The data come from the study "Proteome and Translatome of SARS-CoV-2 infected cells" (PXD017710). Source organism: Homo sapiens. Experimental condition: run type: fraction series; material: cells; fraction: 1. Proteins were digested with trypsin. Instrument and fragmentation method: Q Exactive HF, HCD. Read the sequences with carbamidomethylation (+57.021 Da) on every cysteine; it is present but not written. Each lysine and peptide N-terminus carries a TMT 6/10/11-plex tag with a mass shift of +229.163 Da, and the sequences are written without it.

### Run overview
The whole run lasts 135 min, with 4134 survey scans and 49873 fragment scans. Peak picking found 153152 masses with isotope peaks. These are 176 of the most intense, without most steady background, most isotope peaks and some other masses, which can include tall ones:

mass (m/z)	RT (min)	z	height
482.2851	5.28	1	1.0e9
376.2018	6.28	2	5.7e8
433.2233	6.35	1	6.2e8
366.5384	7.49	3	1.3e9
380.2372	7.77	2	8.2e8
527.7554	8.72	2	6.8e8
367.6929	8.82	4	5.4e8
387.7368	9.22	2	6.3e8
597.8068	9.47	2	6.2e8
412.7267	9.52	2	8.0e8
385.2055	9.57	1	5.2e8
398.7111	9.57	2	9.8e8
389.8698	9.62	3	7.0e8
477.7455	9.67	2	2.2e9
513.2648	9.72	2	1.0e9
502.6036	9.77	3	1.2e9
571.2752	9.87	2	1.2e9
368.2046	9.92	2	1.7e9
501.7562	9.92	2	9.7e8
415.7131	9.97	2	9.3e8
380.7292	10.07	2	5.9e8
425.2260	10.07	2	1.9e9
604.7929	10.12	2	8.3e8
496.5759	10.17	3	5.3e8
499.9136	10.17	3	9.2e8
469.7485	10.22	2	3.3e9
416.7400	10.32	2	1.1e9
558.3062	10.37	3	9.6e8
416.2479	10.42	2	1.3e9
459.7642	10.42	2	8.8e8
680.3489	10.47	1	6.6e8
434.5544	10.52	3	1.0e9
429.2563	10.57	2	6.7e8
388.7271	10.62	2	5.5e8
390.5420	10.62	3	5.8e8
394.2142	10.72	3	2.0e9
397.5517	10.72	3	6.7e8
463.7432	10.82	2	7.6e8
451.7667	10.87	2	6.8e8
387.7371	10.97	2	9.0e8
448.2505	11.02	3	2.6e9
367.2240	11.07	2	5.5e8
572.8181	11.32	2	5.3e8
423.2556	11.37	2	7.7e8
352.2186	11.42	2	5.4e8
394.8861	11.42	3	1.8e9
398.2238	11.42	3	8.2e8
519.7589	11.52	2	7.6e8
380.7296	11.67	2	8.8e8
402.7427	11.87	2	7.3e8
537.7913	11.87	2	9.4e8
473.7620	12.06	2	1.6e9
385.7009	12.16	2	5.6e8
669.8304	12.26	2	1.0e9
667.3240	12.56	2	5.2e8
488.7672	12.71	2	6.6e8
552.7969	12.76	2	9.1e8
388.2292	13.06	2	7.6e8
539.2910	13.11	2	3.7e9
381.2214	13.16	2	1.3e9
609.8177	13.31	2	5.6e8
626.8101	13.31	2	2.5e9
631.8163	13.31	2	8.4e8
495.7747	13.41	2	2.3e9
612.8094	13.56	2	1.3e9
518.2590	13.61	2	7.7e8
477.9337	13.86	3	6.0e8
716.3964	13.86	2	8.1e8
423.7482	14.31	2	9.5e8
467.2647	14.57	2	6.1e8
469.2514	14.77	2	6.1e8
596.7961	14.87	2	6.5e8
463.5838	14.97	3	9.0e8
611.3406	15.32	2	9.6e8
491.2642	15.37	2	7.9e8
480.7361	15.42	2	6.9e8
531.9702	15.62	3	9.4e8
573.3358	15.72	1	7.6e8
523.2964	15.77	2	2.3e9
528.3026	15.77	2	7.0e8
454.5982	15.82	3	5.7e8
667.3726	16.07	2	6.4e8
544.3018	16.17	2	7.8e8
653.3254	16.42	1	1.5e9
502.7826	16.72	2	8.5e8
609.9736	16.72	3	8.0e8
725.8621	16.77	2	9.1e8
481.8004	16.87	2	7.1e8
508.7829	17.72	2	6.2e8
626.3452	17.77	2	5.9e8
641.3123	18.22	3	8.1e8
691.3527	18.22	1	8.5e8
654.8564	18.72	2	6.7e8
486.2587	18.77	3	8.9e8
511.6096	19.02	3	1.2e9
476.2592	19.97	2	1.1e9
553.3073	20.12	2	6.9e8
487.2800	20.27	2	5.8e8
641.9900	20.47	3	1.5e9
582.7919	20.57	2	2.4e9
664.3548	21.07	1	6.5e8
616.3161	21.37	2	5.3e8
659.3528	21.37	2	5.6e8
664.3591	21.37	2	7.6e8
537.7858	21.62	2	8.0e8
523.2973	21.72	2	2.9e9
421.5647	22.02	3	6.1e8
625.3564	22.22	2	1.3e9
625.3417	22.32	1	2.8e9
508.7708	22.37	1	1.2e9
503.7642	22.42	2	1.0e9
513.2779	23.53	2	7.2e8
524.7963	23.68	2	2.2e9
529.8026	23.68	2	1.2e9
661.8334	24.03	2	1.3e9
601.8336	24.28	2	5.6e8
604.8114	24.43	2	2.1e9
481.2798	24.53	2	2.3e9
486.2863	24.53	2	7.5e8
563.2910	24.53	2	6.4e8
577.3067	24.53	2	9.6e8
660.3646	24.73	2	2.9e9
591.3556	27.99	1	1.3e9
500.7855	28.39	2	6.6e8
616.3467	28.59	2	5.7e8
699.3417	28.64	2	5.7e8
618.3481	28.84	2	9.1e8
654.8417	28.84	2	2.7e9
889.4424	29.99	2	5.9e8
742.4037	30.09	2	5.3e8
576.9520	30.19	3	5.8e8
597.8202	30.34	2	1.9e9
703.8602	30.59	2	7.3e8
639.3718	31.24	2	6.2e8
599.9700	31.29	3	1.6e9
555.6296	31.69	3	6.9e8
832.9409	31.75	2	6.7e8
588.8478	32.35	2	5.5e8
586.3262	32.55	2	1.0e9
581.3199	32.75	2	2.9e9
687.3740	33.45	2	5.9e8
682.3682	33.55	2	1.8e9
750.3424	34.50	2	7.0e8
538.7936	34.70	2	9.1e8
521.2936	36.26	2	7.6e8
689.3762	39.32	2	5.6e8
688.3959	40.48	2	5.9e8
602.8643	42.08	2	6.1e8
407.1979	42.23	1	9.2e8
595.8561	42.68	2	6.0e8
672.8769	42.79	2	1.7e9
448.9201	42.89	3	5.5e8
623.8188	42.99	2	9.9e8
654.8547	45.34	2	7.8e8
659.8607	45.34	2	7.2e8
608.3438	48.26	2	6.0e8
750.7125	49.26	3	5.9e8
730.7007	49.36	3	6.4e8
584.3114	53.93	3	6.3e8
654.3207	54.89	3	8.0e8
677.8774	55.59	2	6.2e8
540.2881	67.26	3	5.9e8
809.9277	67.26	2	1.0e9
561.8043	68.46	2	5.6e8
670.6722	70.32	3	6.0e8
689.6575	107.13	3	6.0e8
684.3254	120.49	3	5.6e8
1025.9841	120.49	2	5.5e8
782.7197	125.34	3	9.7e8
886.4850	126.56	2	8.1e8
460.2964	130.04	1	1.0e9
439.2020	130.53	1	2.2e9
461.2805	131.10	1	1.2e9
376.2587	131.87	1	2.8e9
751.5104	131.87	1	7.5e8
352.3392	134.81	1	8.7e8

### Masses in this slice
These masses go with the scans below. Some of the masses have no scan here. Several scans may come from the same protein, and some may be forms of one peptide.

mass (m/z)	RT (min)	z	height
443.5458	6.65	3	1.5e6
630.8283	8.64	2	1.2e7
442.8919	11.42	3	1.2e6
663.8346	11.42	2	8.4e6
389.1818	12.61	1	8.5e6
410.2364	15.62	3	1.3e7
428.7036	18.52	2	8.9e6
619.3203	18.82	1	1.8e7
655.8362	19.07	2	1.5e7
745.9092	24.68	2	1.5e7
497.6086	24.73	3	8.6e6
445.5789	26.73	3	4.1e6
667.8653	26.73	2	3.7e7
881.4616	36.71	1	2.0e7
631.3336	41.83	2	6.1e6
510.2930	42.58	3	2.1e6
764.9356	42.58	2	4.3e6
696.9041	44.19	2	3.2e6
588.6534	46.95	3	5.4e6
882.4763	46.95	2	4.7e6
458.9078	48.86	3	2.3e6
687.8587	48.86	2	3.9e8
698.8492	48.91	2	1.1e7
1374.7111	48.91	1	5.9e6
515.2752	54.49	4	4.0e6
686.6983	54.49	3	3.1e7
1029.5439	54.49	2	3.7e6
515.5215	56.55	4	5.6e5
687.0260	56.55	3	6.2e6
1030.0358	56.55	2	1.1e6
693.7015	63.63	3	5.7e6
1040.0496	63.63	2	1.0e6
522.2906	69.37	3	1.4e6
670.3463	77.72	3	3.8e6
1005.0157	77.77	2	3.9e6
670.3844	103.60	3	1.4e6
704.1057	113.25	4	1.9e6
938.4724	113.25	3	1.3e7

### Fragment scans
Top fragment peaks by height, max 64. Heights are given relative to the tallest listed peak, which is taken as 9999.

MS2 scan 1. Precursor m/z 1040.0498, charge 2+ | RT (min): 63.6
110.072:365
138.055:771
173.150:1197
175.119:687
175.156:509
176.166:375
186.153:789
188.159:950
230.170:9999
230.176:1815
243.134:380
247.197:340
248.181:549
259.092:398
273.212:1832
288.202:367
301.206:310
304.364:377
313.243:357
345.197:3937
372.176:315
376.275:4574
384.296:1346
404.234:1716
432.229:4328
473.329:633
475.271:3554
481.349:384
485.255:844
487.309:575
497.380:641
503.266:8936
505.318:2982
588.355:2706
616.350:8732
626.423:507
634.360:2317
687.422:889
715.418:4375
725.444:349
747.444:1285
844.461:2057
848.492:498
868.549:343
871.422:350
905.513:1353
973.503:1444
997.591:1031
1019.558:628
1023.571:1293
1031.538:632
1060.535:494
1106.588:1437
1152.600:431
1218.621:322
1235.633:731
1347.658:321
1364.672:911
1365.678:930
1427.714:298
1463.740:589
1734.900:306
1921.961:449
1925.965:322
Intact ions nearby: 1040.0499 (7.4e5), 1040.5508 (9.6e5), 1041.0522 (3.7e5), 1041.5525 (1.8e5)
Best match: DSALVEESNGTLEEK (prob. 99%)
From: tRNA (adenine(58)-N(1))-methyltransferase non-catalytic subunit TRM6 (TRMT6, Q9UJA5)
Peak annotations: 230.170 -> intact tag, 243.134 -> int(LE), 259.092 -> int(EE), 345.197 -> b1, 372.176 -> int(LEE), 376.275 -> y1, 404.234 -> a2, 432.229 -> b2, 475.271 -> a3, 485.255 -> b3-H2O, 487.309 -> y2-H2O, 503.266 -> b3, 505.318 -> y2, 588.355 -> a4, 616.350 -> b4, 634.360 -> y3, 687.422 -> a5, 715.418 -> b5, 747.444 -> y4, 844.461 -> b6, 848.492 -> y5, 905.513 -> y6, 973.503 -> b7, 1019.558 -> y7, 1031.538 -> p-NH3²⁺, 1060.535 -> b8, 1106.588 -> y8, 1235.633 -> y9, 1347.658 -> y10-NH3, 1364.672 -> y10, 1365.678 -> y10+i, 1427.714 -> b12-H2O, 1463.740 -> y11, 1734.900 -> y14

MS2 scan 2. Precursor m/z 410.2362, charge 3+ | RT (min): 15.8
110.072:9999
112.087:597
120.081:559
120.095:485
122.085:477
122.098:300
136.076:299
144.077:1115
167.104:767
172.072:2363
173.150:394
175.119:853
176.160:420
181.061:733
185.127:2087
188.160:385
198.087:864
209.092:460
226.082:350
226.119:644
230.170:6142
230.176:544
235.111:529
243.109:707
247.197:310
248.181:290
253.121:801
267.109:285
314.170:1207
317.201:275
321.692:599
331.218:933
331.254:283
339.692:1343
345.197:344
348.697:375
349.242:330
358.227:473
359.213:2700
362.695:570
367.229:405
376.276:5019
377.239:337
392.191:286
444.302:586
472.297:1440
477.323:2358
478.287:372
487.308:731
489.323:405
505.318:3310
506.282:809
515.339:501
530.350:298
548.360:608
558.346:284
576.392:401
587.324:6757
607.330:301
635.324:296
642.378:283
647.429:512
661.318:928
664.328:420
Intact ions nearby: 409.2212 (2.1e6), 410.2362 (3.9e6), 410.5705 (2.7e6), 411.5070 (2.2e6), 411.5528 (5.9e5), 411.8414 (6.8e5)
Best match: DNAPPEK (prob. 85%)
From: E3 ubiquitin-protein ligase RNF213 (RNF213, Q63HN8)
Peak annotations: 230.170 -> intact tag, 317.201 -> a1, 345.197 -> b1, 376.276 -> y1, 487.308 -> y2-H2O, 505.318 -> y2

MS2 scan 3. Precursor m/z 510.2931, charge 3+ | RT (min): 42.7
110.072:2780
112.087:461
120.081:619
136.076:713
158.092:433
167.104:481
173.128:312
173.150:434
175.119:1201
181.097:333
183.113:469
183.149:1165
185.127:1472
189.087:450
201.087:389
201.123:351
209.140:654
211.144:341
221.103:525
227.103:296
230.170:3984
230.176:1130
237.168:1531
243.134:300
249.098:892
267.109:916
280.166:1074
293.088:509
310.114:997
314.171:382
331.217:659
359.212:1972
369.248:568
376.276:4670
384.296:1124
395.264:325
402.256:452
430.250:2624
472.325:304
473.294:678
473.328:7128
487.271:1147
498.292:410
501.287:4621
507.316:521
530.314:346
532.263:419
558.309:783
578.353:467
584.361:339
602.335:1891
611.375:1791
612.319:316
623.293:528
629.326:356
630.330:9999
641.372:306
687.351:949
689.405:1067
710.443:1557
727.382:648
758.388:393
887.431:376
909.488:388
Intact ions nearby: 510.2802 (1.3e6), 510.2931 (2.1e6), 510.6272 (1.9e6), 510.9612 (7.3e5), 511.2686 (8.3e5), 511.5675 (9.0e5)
Best match: EAAEPLSEPK (prob. 99%)
From: E3 ubiquitin-protein ligase RNF213 (RNF213, Q63HN8)
Peak annotations: 173.128 -> int(LS-CO), 183.113 -> int(LS-H2O), 183.149 -> int(PL-CO), 201.087 -> int(AE), 201.123 -> int(LS), 211.144 -> int(PL), 227.103 -> int(EP), 230.170 -> intact tag, 237.168 -> y2²⁺, 331.217 -> a1, 359.212 -> b1, 376.276 -> y1, 402.256 -> a2, 430.250 -> b2, 473.294 -> a3, 473.328 -> y2, 501.287 -> b3, 584.361 -> y3-H2O, 602.335 -> a4, 612.319 -> b4-H2O, 630.330 -> b4, 689.405 -> y4, 727.382 -> b5, 909.488 -> b7-H2O

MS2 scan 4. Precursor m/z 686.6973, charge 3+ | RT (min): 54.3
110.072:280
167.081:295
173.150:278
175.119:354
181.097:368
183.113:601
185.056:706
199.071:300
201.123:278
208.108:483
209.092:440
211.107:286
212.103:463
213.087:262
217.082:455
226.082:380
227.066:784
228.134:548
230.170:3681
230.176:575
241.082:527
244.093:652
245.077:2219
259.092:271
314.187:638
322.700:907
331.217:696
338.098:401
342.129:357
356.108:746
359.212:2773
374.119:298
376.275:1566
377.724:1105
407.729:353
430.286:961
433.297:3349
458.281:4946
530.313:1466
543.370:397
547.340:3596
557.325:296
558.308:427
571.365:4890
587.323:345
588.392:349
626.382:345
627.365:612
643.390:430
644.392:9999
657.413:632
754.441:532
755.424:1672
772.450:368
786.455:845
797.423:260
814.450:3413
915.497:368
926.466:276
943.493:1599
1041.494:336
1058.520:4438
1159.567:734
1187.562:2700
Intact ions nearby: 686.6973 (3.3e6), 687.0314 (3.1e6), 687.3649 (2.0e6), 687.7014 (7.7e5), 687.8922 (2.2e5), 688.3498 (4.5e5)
Best match: EVLNEEDEVQPNGK (prob. 99%)
From: Fatty acid CoA ligase Acsl3 (ACSL3, O95573)
Peak annotations: 212.103 -> int(PN), 217.082 -> int(ED-CO), 226.082 -> int(NE-H2O), 227.066 -> int(ED-H2O), 228.134 -> int(LN), 230.170 -> intact tag, 241.082 -> int(EE-H2O), 244.093 -> int(NE), 245.077 -> int(ED), 259.092 -> int(EE), 314.187 -> y4-NH3²⁺, 322.700 -> y4²⁺, 331.217 -> a1, 356.108 -> int(EED-H2O), 359.212 -> b1, 374.119 -> int(EED), 376.275 -> y1, 430.286 -> a2, 433.297 -> y2, 458.281 -> b2, 530.313 -> y3-NH3, 543.370 -> a3, 547.340 -> y3, 571.365 -> b3, 626.382 -> y4-H2O, 627.365 -> y4-NH3, 644.392 -> y4, 755.424 -> y5-NH3, 772.450 -> y5, 786.455 -> a5, 797.423 -> b5-NH3, 814.450 -> b5, 915.497 -> a6, 926.466 -> b6-NH3, 943.493 -> b6, 1041.494 -> b7-NH3, 1058.520 -> b7, 1159.567 -> a8, 1187.562 -> b8

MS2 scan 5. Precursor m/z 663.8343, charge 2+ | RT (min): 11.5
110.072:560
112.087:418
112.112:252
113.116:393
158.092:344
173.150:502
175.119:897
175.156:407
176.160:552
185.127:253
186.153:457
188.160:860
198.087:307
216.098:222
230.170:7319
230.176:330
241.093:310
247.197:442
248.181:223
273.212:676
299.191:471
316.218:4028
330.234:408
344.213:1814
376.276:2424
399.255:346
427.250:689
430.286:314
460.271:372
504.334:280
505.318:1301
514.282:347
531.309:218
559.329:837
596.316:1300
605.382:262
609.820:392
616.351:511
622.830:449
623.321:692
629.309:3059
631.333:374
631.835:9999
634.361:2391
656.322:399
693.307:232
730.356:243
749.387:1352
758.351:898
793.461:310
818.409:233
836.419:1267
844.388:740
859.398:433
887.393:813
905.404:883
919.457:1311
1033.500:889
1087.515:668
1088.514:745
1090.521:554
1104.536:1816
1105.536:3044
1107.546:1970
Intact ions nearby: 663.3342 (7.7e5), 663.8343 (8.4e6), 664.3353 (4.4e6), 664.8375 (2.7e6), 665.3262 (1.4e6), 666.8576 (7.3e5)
Best match: NM[Oxidation]SDEEK (prob. 99%)
From: Tetratricopeptide repeat protein 1 (TTC1, Q99614)
Peak annotations: 230.170 -> intact tag, 316.218 -> a1, 344.213 -> b1, 376.276 -> y1, 427.250 -> b2-CH4SO, 505.318 -> y2, 514.282 -> b3-CH4SO, 616.351 -> y3-H2O, 629.309 -> b4-CH4SO, 631.835 -> p-CH4SO²⁺, 634.361 -> y3, 693.307 -> b4, 749.387 -> y4, 758.351 -> b5-CH4SO, 818.409 -> y5-H2O, 836.419 -> y5, 887.393 -> b6-CH4SO, 919.457 -> y6-CH4SO

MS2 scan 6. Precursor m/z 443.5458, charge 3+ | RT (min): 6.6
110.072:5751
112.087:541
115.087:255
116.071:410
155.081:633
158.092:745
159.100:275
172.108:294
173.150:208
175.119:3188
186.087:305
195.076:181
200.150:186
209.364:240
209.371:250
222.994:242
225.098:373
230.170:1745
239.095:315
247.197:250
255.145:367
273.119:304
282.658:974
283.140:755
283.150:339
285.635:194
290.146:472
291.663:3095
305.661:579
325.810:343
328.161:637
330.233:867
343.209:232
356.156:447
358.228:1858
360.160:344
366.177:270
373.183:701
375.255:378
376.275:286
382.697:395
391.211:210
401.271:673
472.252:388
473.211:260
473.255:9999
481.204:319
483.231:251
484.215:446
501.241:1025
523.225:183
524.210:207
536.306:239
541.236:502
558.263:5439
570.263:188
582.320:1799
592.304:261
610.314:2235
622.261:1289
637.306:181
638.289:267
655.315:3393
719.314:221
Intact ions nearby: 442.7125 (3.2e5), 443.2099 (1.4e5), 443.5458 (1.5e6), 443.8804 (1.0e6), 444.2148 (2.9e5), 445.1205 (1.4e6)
Best match: QDHPGQM[Oxidation]DR (prob. 99%)
From: E3 ubiquitin-protein ligase RNF213 (RNF213, Q63HN8)
Peak annotations: 110.072 -> imm(H), 112.087 -> imm(R-NH3), 155.081 -> int(PG), 158.092 -> y1-NH3, 175.119 -> y1, 186.087 -> int(GQ), 230.170 -> intact tag, 273.119 -> y2-NH3, 283.140 -> int(PGQ), 290.146 -> y2, 305.661 -> b3²⁺, 328.161 -> y6-CH4SO²⁺, 330.233 -> a1, 358.228 -> b1, 360.160 -> y6²⁺, 373.183 -> y3-CH4SO, 382.697 -> b5²⁺, 473.255 -> b2, 501.241 -> y4-CH4SO, 558.263 -> y5-CH4SO, 582.320 -> a3, 592.304 -> b3-H2O, 610.314 -> b3, 622.261 -> y5, 655.315 -> y6-CH4SO, 719.314 -> y6

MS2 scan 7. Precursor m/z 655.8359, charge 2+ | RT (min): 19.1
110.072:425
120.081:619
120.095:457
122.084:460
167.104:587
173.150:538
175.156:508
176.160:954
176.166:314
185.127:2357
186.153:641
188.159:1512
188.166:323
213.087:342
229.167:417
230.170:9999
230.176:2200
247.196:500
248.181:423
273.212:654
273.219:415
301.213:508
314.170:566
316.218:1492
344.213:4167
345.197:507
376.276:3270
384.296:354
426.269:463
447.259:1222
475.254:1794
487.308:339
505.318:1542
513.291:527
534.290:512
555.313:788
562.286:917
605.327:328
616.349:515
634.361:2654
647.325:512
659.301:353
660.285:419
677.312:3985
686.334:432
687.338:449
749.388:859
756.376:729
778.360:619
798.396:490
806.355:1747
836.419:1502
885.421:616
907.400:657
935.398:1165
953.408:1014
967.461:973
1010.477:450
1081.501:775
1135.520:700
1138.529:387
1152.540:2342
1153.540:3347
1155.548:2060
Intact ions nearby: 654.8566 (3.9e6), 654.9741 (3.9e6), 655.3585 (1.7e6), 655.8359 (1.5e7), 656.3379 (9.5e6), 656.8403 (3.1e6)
Relative to scan 5, the neutral mass is about 16.00 Da lighter. The peaks in common include that scan's b1, y1, y2, y3, y4 and y5. Moved by the same mass: that scan's b4 to 677.312.
Best match: NMSDEEK (prob. 99%)
From: Tetratricopeptide repeat protein 1 (TTC1, Q99614)
Peak annotations: 230.170 -> intact tag, 316.218 -> a1, 344.213 -> b1, 376.276 -> y1, 447.259 -> a2, 475.254 -> b2, 487.308 -> y2-H2O, 505.318 -> y2, 534.290 -> a3, 562.286 -> b3, 616.349 -> y3-H2O, 634.361 -> y3, 647.325 -> p-NH3²⁺, 659.301 -> b4-H2O, 660.285 -> b4-NH3, 677.312 -> b4, 749.388 -> y4, 778.360 -> a5, 806.355 -> b5, 836.419 -> y5, 907.400 -> a6, 935.398 -> b6, 967.461 -> y6

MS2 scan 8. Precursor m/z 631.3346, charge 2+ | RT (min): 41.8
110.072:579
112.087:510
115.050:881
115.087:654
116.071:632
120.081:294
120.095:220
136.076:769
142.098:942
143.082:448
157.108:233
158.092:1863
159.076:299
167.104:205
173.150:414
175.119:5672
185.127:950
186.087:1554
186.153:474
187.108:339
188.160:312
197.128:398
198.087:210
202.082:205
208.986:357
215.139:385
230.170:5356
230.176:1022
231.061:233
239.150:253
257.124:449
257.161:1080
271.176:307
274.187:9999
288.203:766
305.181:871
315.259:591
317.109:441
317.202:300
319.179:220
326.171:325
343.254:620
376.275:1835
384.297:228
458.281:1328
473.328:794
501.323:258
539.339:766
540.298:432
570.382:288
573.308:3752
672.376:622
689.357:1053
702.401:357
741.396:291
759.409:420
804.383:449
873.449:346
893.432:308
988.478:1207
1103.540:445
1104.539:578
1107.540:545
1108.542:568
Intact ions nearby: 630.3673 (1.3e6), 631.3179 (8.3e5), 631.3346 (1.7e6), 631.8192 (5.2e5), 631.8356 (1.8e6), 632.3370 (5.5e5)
Best match: LDDVSNDVR (prob. 99%)
From: Dynein axonemal assembly factor 5 (DNAAF5, Q86Y56)
Peak annotations: 112.087 -> imm(R-NH3), 157.108 -> y1-H2O, 158.092 -> y1-NH3, 175.119 -> y1, 187.108 -> int(VS), 202.082 -> int(SN), 230.170 -> intact tag, 231.061 -> int(DD), 257.161 -> y2-NH3, 274.187 -> y2, 315.259 -> a1, 317.109 -> int(SND), 343.254 -> b1, 458.281 -> b2, 573.308 -> b3, 672.376 -> b4, 689.357 -> y6, 741.396 -> b5-H2O, 759.409 -> b5, 804.383 -> y7, 873.449 -> b6, 988.478 -> b7

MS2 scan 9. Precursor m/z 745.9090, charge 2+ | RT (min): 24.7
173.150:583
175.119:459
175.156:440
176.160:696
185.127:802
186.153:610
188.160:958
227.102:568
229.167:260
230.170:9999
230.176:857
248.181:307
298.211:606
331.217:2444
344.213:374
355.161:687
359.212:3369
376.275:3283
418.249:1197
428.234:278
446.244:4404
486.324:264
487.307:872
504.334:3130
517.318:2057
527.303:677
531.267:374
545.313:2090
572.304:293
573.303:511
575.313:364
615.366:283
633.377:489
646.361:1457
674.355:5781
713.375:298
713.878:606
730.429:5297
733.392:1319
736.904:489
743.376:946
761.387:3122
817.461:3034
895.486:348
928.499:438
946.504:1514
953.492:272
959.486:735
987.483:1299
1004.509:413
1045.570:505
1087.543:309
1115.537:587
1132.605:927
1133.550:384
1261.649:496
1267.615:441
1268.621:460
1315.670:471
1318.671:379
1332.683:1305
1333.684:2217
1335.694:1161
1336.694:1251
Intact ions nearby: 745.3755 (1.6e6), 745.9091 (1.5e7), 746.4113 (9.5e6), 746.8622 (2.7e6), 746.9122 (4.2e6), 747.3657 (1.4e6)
Best match: ESVESPEQK (prob. 99%)
From: Glutathione hydrolase 1 proenzyme (GGT1, P19440)
Peak annotations: 227.102 -> int(PE), 230.170 -> intact tag, 331.217 -> a1, 355.161 -> int(PEQ), 359.212 -> b1, 376.275 -> y1, 418.249 -> a2, 428.234 -> b2-H2O, 446.244 -> b2, 486.324 -> y2-H2O, 487.307 -> y2-NH3, 504.334 -> y2, 517.318 -> a3, 527.303 -> b3-H2O, 545.313 -> b3, 615.366 -> y3-H2O, 633.377 -> y3, 646.361 -> a4, 674.355 -> b4, 730.429 -> y4, 733.392 -> a5, 736.904 -> p-H2O²⁺, 743.376 -> b5-H2O, 761.387 -> b5, 817.461 -> y5, 928.499 -> y6-H2O, 946.504 -> y6, 959.486 -> a7, 987.483 -> b7, 1045.570 -> y7, 1087.543 -> a8, 1115.537 -> b8, 1132.605 -> y8

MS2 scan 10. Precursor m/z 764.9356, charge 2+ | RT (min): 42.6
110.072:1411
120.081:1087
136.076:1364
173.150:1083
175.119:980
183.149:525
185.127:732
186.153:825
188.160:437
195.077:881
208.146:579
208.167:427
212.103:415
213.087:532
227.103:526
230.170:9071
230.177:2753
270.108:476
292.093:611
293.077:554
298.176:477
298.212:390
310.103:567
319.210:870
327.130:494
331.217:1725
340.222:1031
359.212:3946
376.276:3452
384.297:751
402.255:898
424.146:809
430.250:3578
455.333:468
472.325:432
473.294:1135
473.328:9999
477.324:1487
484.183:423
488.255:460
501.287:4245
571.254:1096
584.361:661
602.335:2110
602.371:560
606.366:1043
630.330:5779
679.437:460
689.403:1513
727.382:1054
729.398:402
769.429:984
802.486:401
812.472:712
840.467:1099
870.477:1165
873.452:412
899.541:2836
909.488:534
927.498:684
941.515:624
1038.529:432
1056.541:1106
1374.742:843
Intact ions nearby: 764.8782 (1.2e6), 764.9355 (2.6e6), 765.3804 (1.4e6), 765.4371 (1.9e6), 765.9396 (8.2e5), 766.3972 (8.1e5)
The same neutral mass as scan 3, at another charge and at about the same time. Shared peaks include that scan's b1, b2, b3, b4, b5, y1, y2 and y4.
Best match: EAAEPLSEPK (prob. 99%)
From: E3 ubiquitin-protein ligase RNF213 (RNF213, Q63HN8)
Peak annotations: 227.103 -> int(EP), 230.170 -> intact tag, 298.176 -> int(PLS), 331.217 -> a1, 359.212 -> b1, 376.276 -> y1, 402.255 -> a2, 430.250 -> b2, 473.294 -> a3, 473.328 -> y2, 501.287 -> b3, 584.361 -> y3-H2O, 602.335 -> a4, 602.371 -> y3, 630.330 -> b4, 689.403 -> y4, 727.382 -> b5, 802.486 -> y5, 812.472 -> a6, 840.467 -> b6, 899.541 -> y6, 909.488 -> b7-H2O, 927.498 -> b7, 1038.529 -> b8-H2O, 1056.541 -> b8

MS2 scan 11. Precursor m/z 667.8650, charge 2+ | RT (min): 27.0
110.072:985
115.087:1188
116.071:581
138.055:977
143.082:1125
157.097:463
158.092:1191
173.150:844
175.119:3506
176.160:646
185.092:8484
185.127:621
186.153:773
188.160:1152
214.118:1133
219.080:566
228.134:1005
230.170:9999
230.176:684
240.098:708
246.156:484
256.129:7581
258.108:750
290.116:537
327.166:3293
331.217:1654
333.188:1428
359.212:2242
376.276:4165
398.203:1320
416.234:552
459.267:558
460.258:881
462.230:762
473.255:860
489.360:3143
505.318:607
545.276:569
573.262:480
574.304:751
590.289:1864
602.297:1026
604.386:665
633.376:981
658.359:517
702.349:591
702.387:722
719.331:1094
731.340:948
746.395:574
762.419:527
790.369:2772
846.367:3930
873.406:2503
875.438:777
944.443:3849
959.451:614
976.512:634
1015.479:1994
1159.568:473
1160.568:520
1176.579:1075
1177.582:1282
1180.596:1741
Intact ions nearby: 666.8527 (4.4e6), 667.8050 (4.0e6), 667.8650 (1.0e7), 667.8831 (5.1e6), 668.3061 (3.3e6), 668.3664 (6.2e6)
Best match: ENEEDLK (prob. 99%)
From: Dynein axonemal assembly factor 5 (DNAAF5, Q86Y56)
Peak annotations: 230.170 -> intact tag, 331.217 -> a1, 359.212 -> b1, 376.276 -> y1, 473.255 -> b2, 489.360 -> y2, 574.304 -> a3, 602.297 -> b3, 604.386 -> y3, 731.340 -> b4, 846.367 -> b5, 959.451 -> b6, 976.512 -> y6

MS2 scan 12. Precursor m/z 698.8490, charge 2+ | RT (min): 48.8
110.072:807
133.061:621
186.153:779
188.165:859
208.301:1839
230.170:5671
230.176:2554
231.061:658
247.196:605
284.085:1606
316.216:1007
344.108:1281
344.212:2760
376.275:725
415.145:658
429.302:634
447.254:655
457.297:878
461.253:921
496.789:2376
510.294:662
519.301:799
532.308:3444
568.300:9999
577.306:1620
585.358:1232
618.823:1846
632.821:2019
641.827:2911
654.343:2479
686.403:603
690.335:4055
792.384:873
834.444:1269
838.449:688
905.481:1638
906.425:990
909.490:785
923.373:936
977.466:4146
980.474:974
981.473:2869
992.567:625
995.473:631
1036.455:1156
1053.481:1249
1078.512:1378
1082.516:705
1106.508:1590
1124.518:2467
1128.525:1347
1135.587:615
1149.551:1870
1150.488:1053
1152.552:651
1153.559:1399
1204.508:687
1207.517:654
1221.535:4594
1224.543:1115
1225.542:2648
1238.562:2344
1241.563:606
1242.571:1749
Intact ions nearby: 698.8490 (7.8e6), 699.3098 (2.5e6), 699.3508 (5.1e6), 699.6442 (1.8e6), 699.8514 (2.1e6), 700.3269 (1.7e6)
Best match: NLQTVNVDEN + a sodium ion in place of a proton (+21.982 Da) (site open) (prob. 70%)
From: Large ribosomal subunit protein eL31 (RPL31, P62899), if the peptide is right
Peak annotations: 133.061 -> y1, 230.170 -> intact tag, 284.085 -> y2, 316.216 -> a1, 344.212 -> b1, 429.302 -> a2, 457.297 -> b2, 585.358 -> b3, 686.403 -> b4, 690.335 -> p-NH3²⁺, 923.373 -> y8-NH3, 1036.455 -> y9-NH3, 1053.481 -> y9

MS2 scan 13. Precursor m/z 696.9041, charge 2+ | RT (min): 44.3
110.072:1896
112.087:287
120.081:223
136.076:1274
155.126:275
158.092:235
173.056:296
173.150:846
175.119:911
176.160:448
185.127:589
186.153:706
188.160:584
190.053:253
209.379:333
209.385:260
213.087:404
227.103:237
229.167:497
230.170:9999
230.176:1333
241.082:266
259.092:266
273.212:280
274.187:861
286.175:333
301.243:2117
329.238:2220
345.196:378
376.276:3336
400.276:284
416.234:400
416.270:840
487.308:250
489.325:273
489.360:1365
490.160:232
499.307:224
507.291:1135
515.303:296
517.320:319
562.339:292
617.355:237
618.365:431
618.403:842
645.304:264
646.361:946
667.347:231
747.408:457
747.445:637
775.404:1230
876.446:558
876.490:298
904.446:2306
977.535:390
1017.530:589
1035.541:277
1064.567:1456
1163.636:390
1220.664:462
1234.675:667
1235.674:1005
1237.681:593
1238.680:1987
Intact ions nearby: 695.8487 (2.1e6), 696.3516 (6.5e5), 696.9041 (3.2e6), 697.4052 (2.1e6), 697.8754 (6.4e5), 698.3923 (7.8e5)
Best match: VSTEEELK (prob. 99%)
From: E3 ubiquitin-protein ligase RNF213 (RNF213, Q63HN8)
Peak annotations: 230.170 -> intact tag, 301.243 -> a1, 329.238 -> b1, 376.276 -> y1, 416.270 -> b2, 489.325 -> a3, 489.360 -> y2, 499.307 -> b3-H2O, 517.320 -> b3, 618.365 -> a4, 618.403 -> y3, 646.361 -> b4, 747.408 -> a5, 747.445 -> y4, 775.404 -> b5, 876.446 -> a6, 876.490 -> y5, 904.446 -> b6, 977.535 -> y6, 1017.530 -> b7, 1064.567 -> y7

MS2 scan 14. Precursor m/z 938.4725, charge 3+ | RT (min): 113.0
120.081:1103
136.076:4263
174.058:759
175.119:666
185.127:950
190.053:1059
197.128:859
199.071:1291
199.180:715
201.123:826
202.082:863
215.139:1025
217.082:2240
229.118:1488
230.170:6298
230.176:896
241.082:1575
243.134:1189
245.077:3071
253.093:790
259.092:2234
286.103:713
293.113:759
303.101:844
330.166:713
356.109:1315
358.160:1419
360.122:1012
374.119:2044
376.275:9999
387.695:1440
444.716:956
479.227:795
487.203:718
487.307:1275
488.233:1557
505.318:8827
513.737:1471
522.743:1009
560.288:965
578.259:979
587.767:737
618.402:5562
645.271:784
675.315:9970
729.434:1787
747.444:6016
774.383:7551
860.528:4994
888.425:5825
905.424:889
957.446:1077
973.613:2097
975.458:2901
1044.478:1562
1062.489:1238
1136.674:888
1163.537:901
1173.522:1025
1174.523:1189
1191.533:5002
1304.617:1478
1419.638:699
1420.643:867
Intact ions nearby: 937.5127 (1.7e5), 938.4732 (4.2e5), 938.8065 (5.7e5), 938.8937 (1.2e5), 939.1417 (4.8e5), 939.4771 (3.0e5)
Best match: SNEDVNSSELDEEYLIELEK (prob. 99%)
From: Tetratricopeptide repeat protein 1 (TTC1, Q99614)
Peak annotations: 136.076 -> imm(Y), 199.071 -> int(SE-H2O), 201.123 -> int(LD-CO), 202.082 -> int(NS), 215.139 -> int(EL-CO), 217.082 -> int(SE), 229.118 -> int(LD), 230.170 -> intact tag, 241.082 -> int(EE-H2O), 243.134 -> int(EL), 245.077 -> int(ED), 259.092 -> int(EE), 293.113 -> int(EY), 330.166 -> int(SEL), 356.109 -> int(DEE-H2O), 358.160 -> int(ELD), 374.119 -> int(DEE), 376.275 -> y1, 487.203 -> int(ELDE), 487.307 -> y6²⁺, 505.318 -> y2, 560.288 -> b3, 618.402 -> y3, 675.315 -> b4, 729.434 -> y4-H2O, 747.444 -> y4, 774.383 -> b5, 860.528 -> y5, 888.425 -> b6, 957.446 -> b7-H2O, 973.613 -> y6, 975.458 -> b7, 1044.478 -> b8-H2O, 1062.489 -> b8, 1136.674 -> y7, 1163.537 -> a9, 1173.522 -> b9-H2O, 1174.523 -> b9-H2O+i, 1191.533 -> b9, 1304.617 -> b10, 1419.638 -> b11, 1420.643 -> b11+i

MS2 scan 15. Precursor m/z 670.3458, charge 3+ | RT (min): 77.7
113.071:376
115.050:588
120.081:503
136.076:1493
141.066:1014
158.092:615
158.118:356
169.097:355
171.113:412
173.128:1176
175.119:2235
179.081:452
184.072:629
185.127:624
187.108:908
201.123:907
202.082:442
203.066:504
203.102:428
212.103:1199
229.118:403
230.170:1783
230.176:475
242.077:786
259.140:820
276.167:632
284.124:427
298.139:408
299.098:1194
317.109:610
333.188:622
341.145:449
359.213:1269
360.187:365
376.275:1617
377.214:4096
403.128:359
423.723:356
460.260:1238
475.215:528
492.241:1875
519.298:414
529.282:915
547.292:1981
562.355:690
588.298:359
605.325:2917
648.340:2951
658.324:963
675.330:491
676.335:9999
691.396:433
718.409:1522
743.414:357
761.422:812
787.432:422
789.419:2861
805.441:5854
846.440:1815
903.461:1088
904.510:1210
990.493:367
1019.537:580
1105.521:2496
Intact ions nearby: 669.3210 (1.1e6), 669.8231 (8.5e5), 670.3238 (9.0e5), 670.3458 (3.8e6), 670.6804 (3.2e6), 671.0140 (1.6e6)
Best match: ETSELGGSDVSILDTTR (prob. 99%)
From: E3 ubiquitin-protein ligase RNF213 (RNF213, Q63HN8)
Peak annotations: 115.050 -> int(GG), 158.092 -> y1-NH3, 169.097 -> int(VS-H2O), 171.113 -> int(LG), 173.128 -> int(SI-CO), 175.119 -> y1, 184.072 -> int(GGS-H2O), 187.108 -> int(VS), 201.123 -> int(SI), 202.082 -> int(GGS), 203.066 -> int(SD), 203.102 -> int(TT), 229.118 -> int(LD), 230.170 -> intact tag, 259.140 -> y2-NH3, 276.167 -> y2, 317.109 -> int(GGSD), 359.213 -> b1, 360.187 -> y3-NH3, 377.214 -> y3, 460.260 -> b2, 475.215 -> y4-NH3, 492.241 -> y4, 519.298 -> a3, 529.282 -> b3-H2O, 547.292 -> b3, 588.298 -> y5-NH3, 605.325 -> y5, 648.340 -> a4, 658.324 -> b4-H2O, 676.335 -> b4, 718.409 -> y6, 761.422 -> a5, 787.432 -> y7-H2O, 789.419 -> b5, 805.441 -> y7, 846.440 -> b6, 903.461 -> b7, 904.510 -> y8, 990.493 -> b8, 1019.537 -> y9, 1105.521 -> b9

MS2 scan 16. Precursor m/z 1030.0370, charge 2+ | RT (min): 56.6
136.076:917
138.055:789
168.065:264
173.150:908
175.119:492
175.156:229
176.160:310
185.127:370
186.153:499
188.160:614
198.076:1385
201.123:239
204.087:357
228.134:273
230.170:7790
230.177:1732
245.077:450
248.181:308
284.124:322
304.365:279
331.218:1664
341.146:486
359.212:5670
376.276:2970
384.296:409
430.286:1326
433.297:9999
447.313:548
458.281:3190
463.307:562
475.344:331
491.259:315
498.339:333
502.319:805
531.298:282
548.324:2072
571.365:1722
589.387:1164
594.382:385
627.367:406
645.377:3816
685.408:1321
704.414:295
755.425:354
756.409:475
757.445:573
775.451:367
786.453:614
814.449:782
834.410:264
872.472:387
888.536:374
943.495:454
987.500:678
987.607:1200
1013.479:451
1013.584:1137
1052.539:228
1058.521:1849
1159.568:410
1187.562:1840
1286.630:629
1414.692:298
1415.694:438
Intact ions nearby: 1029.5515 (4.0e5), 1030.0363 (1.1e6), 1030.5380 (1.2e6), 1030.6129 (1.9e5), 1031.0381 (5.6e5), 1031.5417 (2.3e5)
Compared with scan 4, this peptide measures about 0.99 Da heavier. Shared peaks include scan 4's b2, b3, b5, b6, b7, b8, y1 and y2. Moved by the same mass: that scan's y3 to 548.324, y4 to 645.377.
Best match: EVLNEEDEVQPN[Deamidated]GK (prob. 99%)
From: Fatty acid CoA ligase Acsl3 (ACSL3, O95573)
Peak annotations: 228.134 -> int(LN), 230.170 -> intact tag, 245.077 -> int(ED), 331.218 -> a1, 341.146 -> int(QPN[Deamidated]), 359.212 -> b1, 376.276 -> y1, 430.286 -> a2, 433.297 -> y2, 458.281 -> b2, 531.298 -> y3-NH3, 548.324 -> y3, 571.365 -> b3, 627.367 -> y4-H2O, 645.377 -> y4, 685.408 -> b4, 756.409 -> y5-NH3, 786.453 -> a5, 814.449 -> b5, 943.495 -> b6, 1058.521 -> b7, 1159.568 -> a8, 1187.562 -> b8, 1286.630 -> b9, 1414.692 -> b10, 1415.694 -> b10+i

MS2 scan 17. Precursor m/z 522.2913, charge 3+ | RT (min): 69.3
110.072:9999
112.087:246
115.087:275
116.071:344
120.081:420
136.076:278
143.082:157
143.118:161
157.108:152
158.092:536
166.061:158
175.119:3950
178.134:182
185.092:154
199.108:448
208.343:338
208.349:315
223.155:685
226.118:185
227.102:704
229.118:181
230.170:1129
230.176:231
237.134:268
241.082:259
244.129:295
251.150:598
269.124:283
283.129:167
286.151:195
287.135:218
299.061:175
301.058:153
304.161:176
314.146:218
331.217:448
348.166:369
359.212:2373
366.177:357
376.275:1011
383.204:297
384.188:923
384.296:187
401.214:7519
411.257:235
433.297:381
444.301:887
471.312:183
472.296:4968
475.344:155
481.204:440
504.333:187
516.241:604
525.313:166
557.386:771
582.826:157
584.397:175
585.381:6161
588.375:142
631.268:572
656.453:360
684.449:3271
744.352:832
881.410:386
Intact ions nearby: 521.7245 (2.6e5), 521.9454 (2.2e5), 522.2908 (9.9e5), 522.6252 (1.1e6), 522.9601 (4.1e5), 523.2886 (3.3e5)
Best match: ELLVHLDDPER (prob. 99%)
From: Dynein axonemal assembly factor 5 (DNAAF5, Q86Y56)
Peak annotations: 110.072 -> imm(H), 112.087 -> imm(R-NH3), 157.108 -> y1-H2O, 158.092 -> y1-NH3, 175.119 -> y1, 199.108 -> int(PE-CO), 223.155 -> int(HL-CO), 227.102 -> int(PE), 229.118 -> int(LD), 230.170 -> intact tag, 237.134 -> int(VH), 251.150 -> int(HL), 286.151 -> y2-H2O, 287.135 -> y2-NH3, 304.161 -> y2, 331.217 -> a1, 359.212 -> b1, 366.177 -> int(HLD), 383.204 -> y3-H2O, 384.188 -> y3-NH3, 401.214 -> y3, 411.257 -> b5²⁺, 444.301 -> a2, 472.296 -> b2, 481.204 -> int(HLDD), 516.241 -> y4, 525.313 -> b7²⁺, 557.386 -> a3, 582.826 -> b8²⁺, 585.381 -> b3, 631.268 -> y5, 656.453 -> a4, 684.449 -> b4, 744.352 -> y6, 881.410 -> y7

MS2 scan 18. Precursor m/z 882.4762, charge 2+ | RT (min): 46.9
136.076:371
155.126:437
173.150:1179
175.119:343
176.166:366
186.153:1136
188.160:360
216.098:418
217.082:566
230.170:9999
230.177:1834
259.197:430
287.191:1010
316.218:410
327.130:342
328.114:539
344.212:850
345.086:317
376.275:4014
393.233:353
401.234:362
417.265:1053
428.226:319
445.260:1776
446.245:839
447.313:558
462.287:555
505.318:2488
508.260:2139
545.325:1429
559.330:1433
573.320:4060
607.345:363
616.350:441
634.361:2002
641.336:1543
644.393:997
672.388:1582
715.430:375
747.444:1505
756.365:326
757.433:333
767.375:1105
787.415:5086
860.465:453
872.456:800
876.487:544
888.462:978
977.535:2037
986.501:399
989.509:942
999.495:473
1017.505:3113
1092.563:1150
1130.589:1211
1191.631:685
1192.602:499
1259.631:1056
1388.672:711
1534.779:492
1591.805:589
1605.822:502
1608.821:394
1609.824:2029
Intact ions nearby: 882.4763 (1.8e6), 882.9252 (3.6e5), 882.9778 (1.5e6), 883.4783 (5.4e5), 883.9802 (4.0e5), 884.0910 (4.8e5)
Best match: GGTQVDTEIEEK (prob. 99%)
From: Fibronectin type-III domain-containing protein 3A (FNDC3A, Q9Y2H6)
Peak annotations: 217.082 -> int(DT), 230.170 -> intact tag, 259.197 -> a1, 287.191 -> b1, 316.218 -> a2, 344.212 -> b2, 376.275 -> y1, 417.265 -> a3, 445.260 -> b3, 505.318 -> y2, 545.325 -> a4, 573.320 -> b4, 616.350 -> y3-H2O, 634.361 -> y3, 644.393 -> a5, 672.388 -> b5, 747.444 -> y4, 787.415 -> b6, 860.465 -> a7, 876.487 -> y5, 888.462 -> b7, 977.535 -> y6, 989.509 -> a8, 999.495 -> b8-H2O, 1017.505 -> b8, 1092.563 -> y7, 1130.589 -> b9, 1191.631 -> y8, 1259.631 -> b10, 1388.672 -> b11

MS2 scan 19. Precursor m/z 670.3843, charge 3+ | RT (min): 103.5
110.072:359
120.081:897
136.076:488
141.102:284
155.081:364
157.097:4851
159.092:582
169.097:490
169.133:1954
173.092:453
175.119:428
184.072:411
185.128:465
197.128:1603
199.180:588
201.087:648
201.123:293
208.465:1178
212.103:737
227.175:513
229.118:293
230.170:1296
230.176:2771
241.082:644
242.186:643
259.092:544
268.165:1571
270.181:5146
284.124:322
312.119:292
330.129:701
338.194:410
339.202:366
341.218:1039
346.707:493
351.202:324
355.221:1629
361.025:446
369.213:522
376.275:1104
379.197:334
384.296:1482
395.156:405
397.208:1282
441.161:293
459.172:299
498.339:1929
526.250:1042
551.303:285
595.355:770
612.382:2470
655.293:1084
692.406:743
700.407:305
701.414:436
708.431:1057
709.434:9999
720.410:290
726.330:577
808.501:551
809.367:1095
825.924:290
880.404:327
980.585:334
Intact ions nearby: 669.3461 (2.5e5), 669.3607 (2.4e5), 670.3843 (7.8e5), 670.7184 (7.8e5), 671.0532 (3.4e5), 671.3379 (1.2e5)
Best match: unknown

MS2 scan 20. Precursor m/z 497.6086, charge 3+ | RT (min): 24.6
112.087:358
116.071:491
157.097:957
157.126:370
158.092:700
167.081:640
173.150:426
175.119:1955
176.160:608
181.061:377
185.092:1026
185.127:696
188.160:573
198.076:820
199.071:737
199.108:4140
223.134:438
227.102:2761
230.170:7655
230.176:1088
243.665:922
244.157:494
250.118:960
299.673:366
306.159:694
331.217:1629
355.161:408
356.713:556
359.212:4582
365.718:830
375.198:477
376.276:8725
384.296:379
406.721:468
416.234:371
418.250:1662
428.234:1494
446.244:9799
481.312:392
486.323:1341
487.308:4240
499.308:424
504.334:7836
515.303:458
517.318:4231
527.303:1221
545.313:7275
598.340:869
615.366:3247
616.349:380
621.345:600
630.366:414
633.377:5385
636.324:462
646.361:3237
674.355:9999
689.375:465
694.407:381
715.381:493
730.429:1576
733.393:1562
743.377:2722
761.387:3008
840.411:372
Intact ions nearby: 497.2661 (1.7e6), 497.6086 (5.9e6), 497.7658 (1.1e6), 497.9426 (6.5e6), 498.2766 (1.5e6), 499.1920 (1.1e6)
The same neutral mass as scan 9, in a different charge state and at about the same time. Shared peaks include that scan's b2, b3, b4, b5, y1, y2, y3 and y4.
Best match: ESVESPEQK (prob. 99%)
From: Glutathione hydrolase 1 proenzyme (GGT1, P19440)
Peak annotations: 157.097 -> int(SP-CO), 167.081 -> int(SP-H2O), 185.092 -> int(SP), 199.108 -> int(PE-CO), 227.102 -> int(PE), 230.170 -> intact tag, 244.157 -> y2-NH3²⁺, 331.217 -> a1, 355.161 -> int(PEQ), 356.713 -> y4-H2O²⁺, 359.212 -> b1, 365.718 -> y4²⁺, 376.276 -> y1, 418.250 -> a2, 428.234 -> b2-H2O, 446.244 -> b2, 486.323 -> y2-H2O, 487.308 -> y2-NH3, 504.334 -> y2, 517.318 -> a3, 527.303 -> b3-H2O, 545.313 -> b3, 615.366 -> y3-H2O, 616.349 -> y3-NH3, 633.377 -> y3, 646.361 -> a4, 674.355 -> b4, 730.429 -> y4, 733.393 -> a5, 743.377 -> b5-H2O, 761.387 -> b5

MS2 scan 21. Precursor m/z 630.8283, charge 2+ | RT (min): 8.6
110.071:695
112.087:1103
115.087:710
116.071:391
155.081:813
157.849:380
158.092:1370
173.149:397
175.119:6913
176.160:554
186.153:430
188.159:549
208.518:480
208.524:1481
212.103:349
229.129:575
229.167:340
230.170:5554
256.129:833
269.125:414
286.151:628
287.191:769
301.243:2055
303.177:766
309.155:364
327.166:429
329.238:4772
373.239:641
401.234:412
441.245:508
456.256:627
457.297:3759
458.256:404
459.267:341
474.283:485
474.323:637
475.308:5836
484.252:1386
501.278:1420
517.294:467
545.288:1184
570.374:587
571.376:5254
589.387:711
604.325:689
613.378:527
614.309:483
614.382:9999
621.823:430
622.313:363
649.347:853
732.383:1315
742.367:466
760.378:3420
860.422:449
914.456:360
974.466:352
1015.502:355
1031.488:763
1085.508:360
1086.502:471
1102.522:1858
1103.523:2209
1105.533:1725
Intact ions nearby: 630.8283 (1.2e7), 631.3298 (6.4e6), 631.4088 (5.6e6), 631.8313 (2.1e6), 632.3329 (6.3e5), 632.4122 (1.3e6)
Best match: GNGSSQPGTAR (prob. 99%)
From: Ras-related protein Rab-21 (RAB21, Q9UL25)
Peak annotations: 112.087 -> imm(R-NH3), 158.092 -> y1-NH3, 175.119 -> y1, 229.129 -> y2-NH3, 230.170 -> intact tag, 256.129 -> int(PGT), 287.191 -> b1, 327.166 -> int(PGTA), 373.239 -> a2, 401.234 -> b2, 458.256 -> b3, 484.252 -> y5-NH3, 501.278 -> y5, 517.294 -> a4, 545.288 -> b4, 614.309 -> b5-H2O, 621.823 -> p-H2O²⁺, 622.313 -> p-NH3²⁺, 732.383 -> a6, 742.367 -> b6-H2O, 760.378 -> b6, 860.422 -> y9, 914.456 -> b8, 974.466 -> y10, 1015.502 -> b9

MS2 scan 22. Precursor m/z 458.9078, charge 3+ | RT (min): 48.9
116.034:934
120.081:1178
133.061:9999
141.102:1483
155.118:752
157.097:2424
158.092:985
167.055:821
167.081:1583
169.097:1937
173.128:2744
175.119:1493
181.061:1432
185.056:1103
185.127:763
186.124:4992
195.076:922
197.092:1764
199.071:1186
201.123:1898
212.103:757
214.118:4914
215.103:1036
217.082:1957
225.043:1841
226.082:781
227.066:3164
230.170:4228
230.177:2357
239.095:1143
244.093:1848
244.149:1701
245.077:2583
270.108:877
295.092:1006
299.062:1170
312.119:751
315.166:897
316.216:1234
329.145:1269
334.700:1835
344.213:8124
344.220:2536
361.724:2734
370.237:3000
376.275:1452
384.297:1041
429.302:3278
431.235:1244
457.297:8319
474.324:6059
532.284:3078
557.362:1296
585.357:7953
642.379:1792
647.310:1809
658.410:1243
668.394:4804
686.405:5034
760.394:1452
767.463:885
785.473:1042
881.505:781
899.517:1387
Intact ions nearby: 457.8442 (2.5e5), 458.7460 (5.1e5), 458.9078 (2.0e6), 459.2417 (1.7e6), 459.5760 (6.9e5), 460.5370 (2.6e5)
Best match: NLQTVNVDEN (prob. 99%)
From: Large ribosomal subunit protein eL31 (RPL31, P62899)
Peak annotations: 116.034 -> y1-NH3, 133.061 -> y1, 173.128 -> int(TV-CO), 186.124 -> int(VN-CO), 201.123 -> int(TV), 214.118 -> int(VN), 215.103 -> int(VD), 230.170 -> intact tag, 244.093 -> y2-H2O, 245.077 -> y2-NH3, 315.166 -> int(TVN), 316.216 -> a1, 329.145 -> int(NVD), 344.213 -> b1, 429.302 -> a2, 457.297 -> b2, 557.362 -> a3, 585.357 -> b3, 658.410 -> a4, 668.394 -> b4-H2O, 686.405 -> b4, 767.463 -> b5-H2O, 785.473 -> b5, 881.505 -> b6-H2O, 899.517 -> b6

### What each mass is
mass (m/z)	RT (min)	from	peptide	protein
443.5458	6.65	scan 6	QDHPGQM[Oxidation]DR	RNF213
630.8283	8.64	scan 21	GNGSSQPGTAR	RAB21
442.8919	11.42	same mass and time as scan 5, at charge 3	NM[Oxidation]SDEEK	TTC1
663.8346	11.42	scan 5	NM[Oxidation]SDEEK	TTC1
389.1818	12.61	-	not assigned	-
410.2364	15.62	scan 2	DNAPPEK	RNF213
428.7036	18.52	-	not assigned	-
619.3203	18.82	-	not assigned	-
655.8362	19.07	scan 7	NMSDEEK	TTC1
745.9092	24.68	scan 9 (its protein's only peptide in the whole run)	ESVESPEQK	GGT1 (rests on one peptide)
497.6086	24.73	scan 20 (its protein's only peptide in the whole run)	ESVESPEQK	GGT1 (rests on one peptide)
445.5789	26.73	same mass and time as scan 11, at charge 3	ENEEDLK	DNAAF5
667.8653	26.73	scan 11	ENEEDLK	DNAAF5
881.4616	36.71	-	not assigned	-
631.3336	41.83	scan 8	LDDVSNDVR	DNAAF5
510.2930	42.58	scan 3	EAAEPLSEPK	RNF213
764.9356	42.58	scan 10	EAAEPLSEPK	RNF213
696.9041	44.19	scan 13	VSTEEELK	RNF213
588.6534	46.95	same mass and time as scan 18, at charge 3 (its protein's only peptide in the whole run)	GGTQVDTEIEEK	FNDC3A (rests on one peptide)
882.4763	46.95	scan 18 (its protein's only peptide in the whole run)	GGTQVDTEIEEK	FNDC3A (rests on one peptide)
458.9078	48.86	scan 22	NLQTVNVDEN	RPL31
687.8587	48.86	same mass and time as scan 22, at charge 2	NLQTVNVDEN	RPL31
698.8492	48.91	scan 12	NLQTVNVDEN, carrying a sodium ion in place of a proton (+21.982 Da) at an undetermined site (uncertain)	RPL31, if the peptide is right
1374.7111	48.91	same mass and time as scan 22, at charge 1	NLQTVNVDEN	RPL31
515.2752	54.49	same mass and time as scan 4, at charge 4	EVLNEEDEVQPNGK	ACSL3
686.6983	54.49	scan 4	EVLNEEDEVQPNGK	ACSL3
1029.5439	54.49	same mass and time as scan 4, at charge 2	EVLNEEDEVQPNGK	ACSL3
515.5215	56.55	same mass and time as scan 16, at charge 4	EVLNEEDEVQPN[Deamidated]GK	ACSL3
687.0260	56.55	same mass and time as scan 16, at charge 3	EVLNEEDEVQPN[Deamidated]GK	ACSL3
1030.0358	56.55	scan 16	EVLNEEDEVQPN[Deamidated]GK	ACSL3
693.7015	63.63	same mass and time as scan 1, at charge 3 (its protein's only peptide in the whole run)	DSALVEESNGTLEEK	TRMT6 (rests on one peptide)
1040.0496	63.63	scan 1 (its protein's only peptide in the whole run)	DSALVEESNGTLEEK	TRMT6 (rests on one peptide)
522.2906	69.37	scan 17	ELLVHLDDPER	DNAAF5
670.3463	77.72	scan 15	ETSELGGSDVSILDTTR	RNF213
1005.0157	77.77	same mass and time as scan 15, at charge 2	ETSELGGSDVSILDTTR	RNF213
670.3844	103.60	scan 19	not assigned	-
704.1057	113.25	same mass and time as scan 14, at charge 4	SNEDVNSSELDEEYLIELEK	TTC1
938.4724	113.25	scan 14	SNEDVNSSELDEEYLIELEK	TTC1

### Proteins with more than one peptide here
- Scans 2, 3, 6, 10, 13 and 15: 5 peptides of E3 ubiquitin-protein ligase RNF213 (RNF213, Q63HN8). These scans cover residues 1239-1248, 3518-3534, 3778-3785, 4080-4086 and 4318-4326 of its 5207 residues.
- Scans 5, 7 and 14: 2 peptides of Tetratricopeptide repeat protein 1 (TTC1, Q99614). These scans cover residues 83-109 of its 292 residues.
- Scans 8, 11 and 17: 3 peptides of Dynein axonemal assembly factor 5 (DNAAF5, Q86Y56). These scans cover residues 319-325, 752-760 and 793-803 of its 855 residues.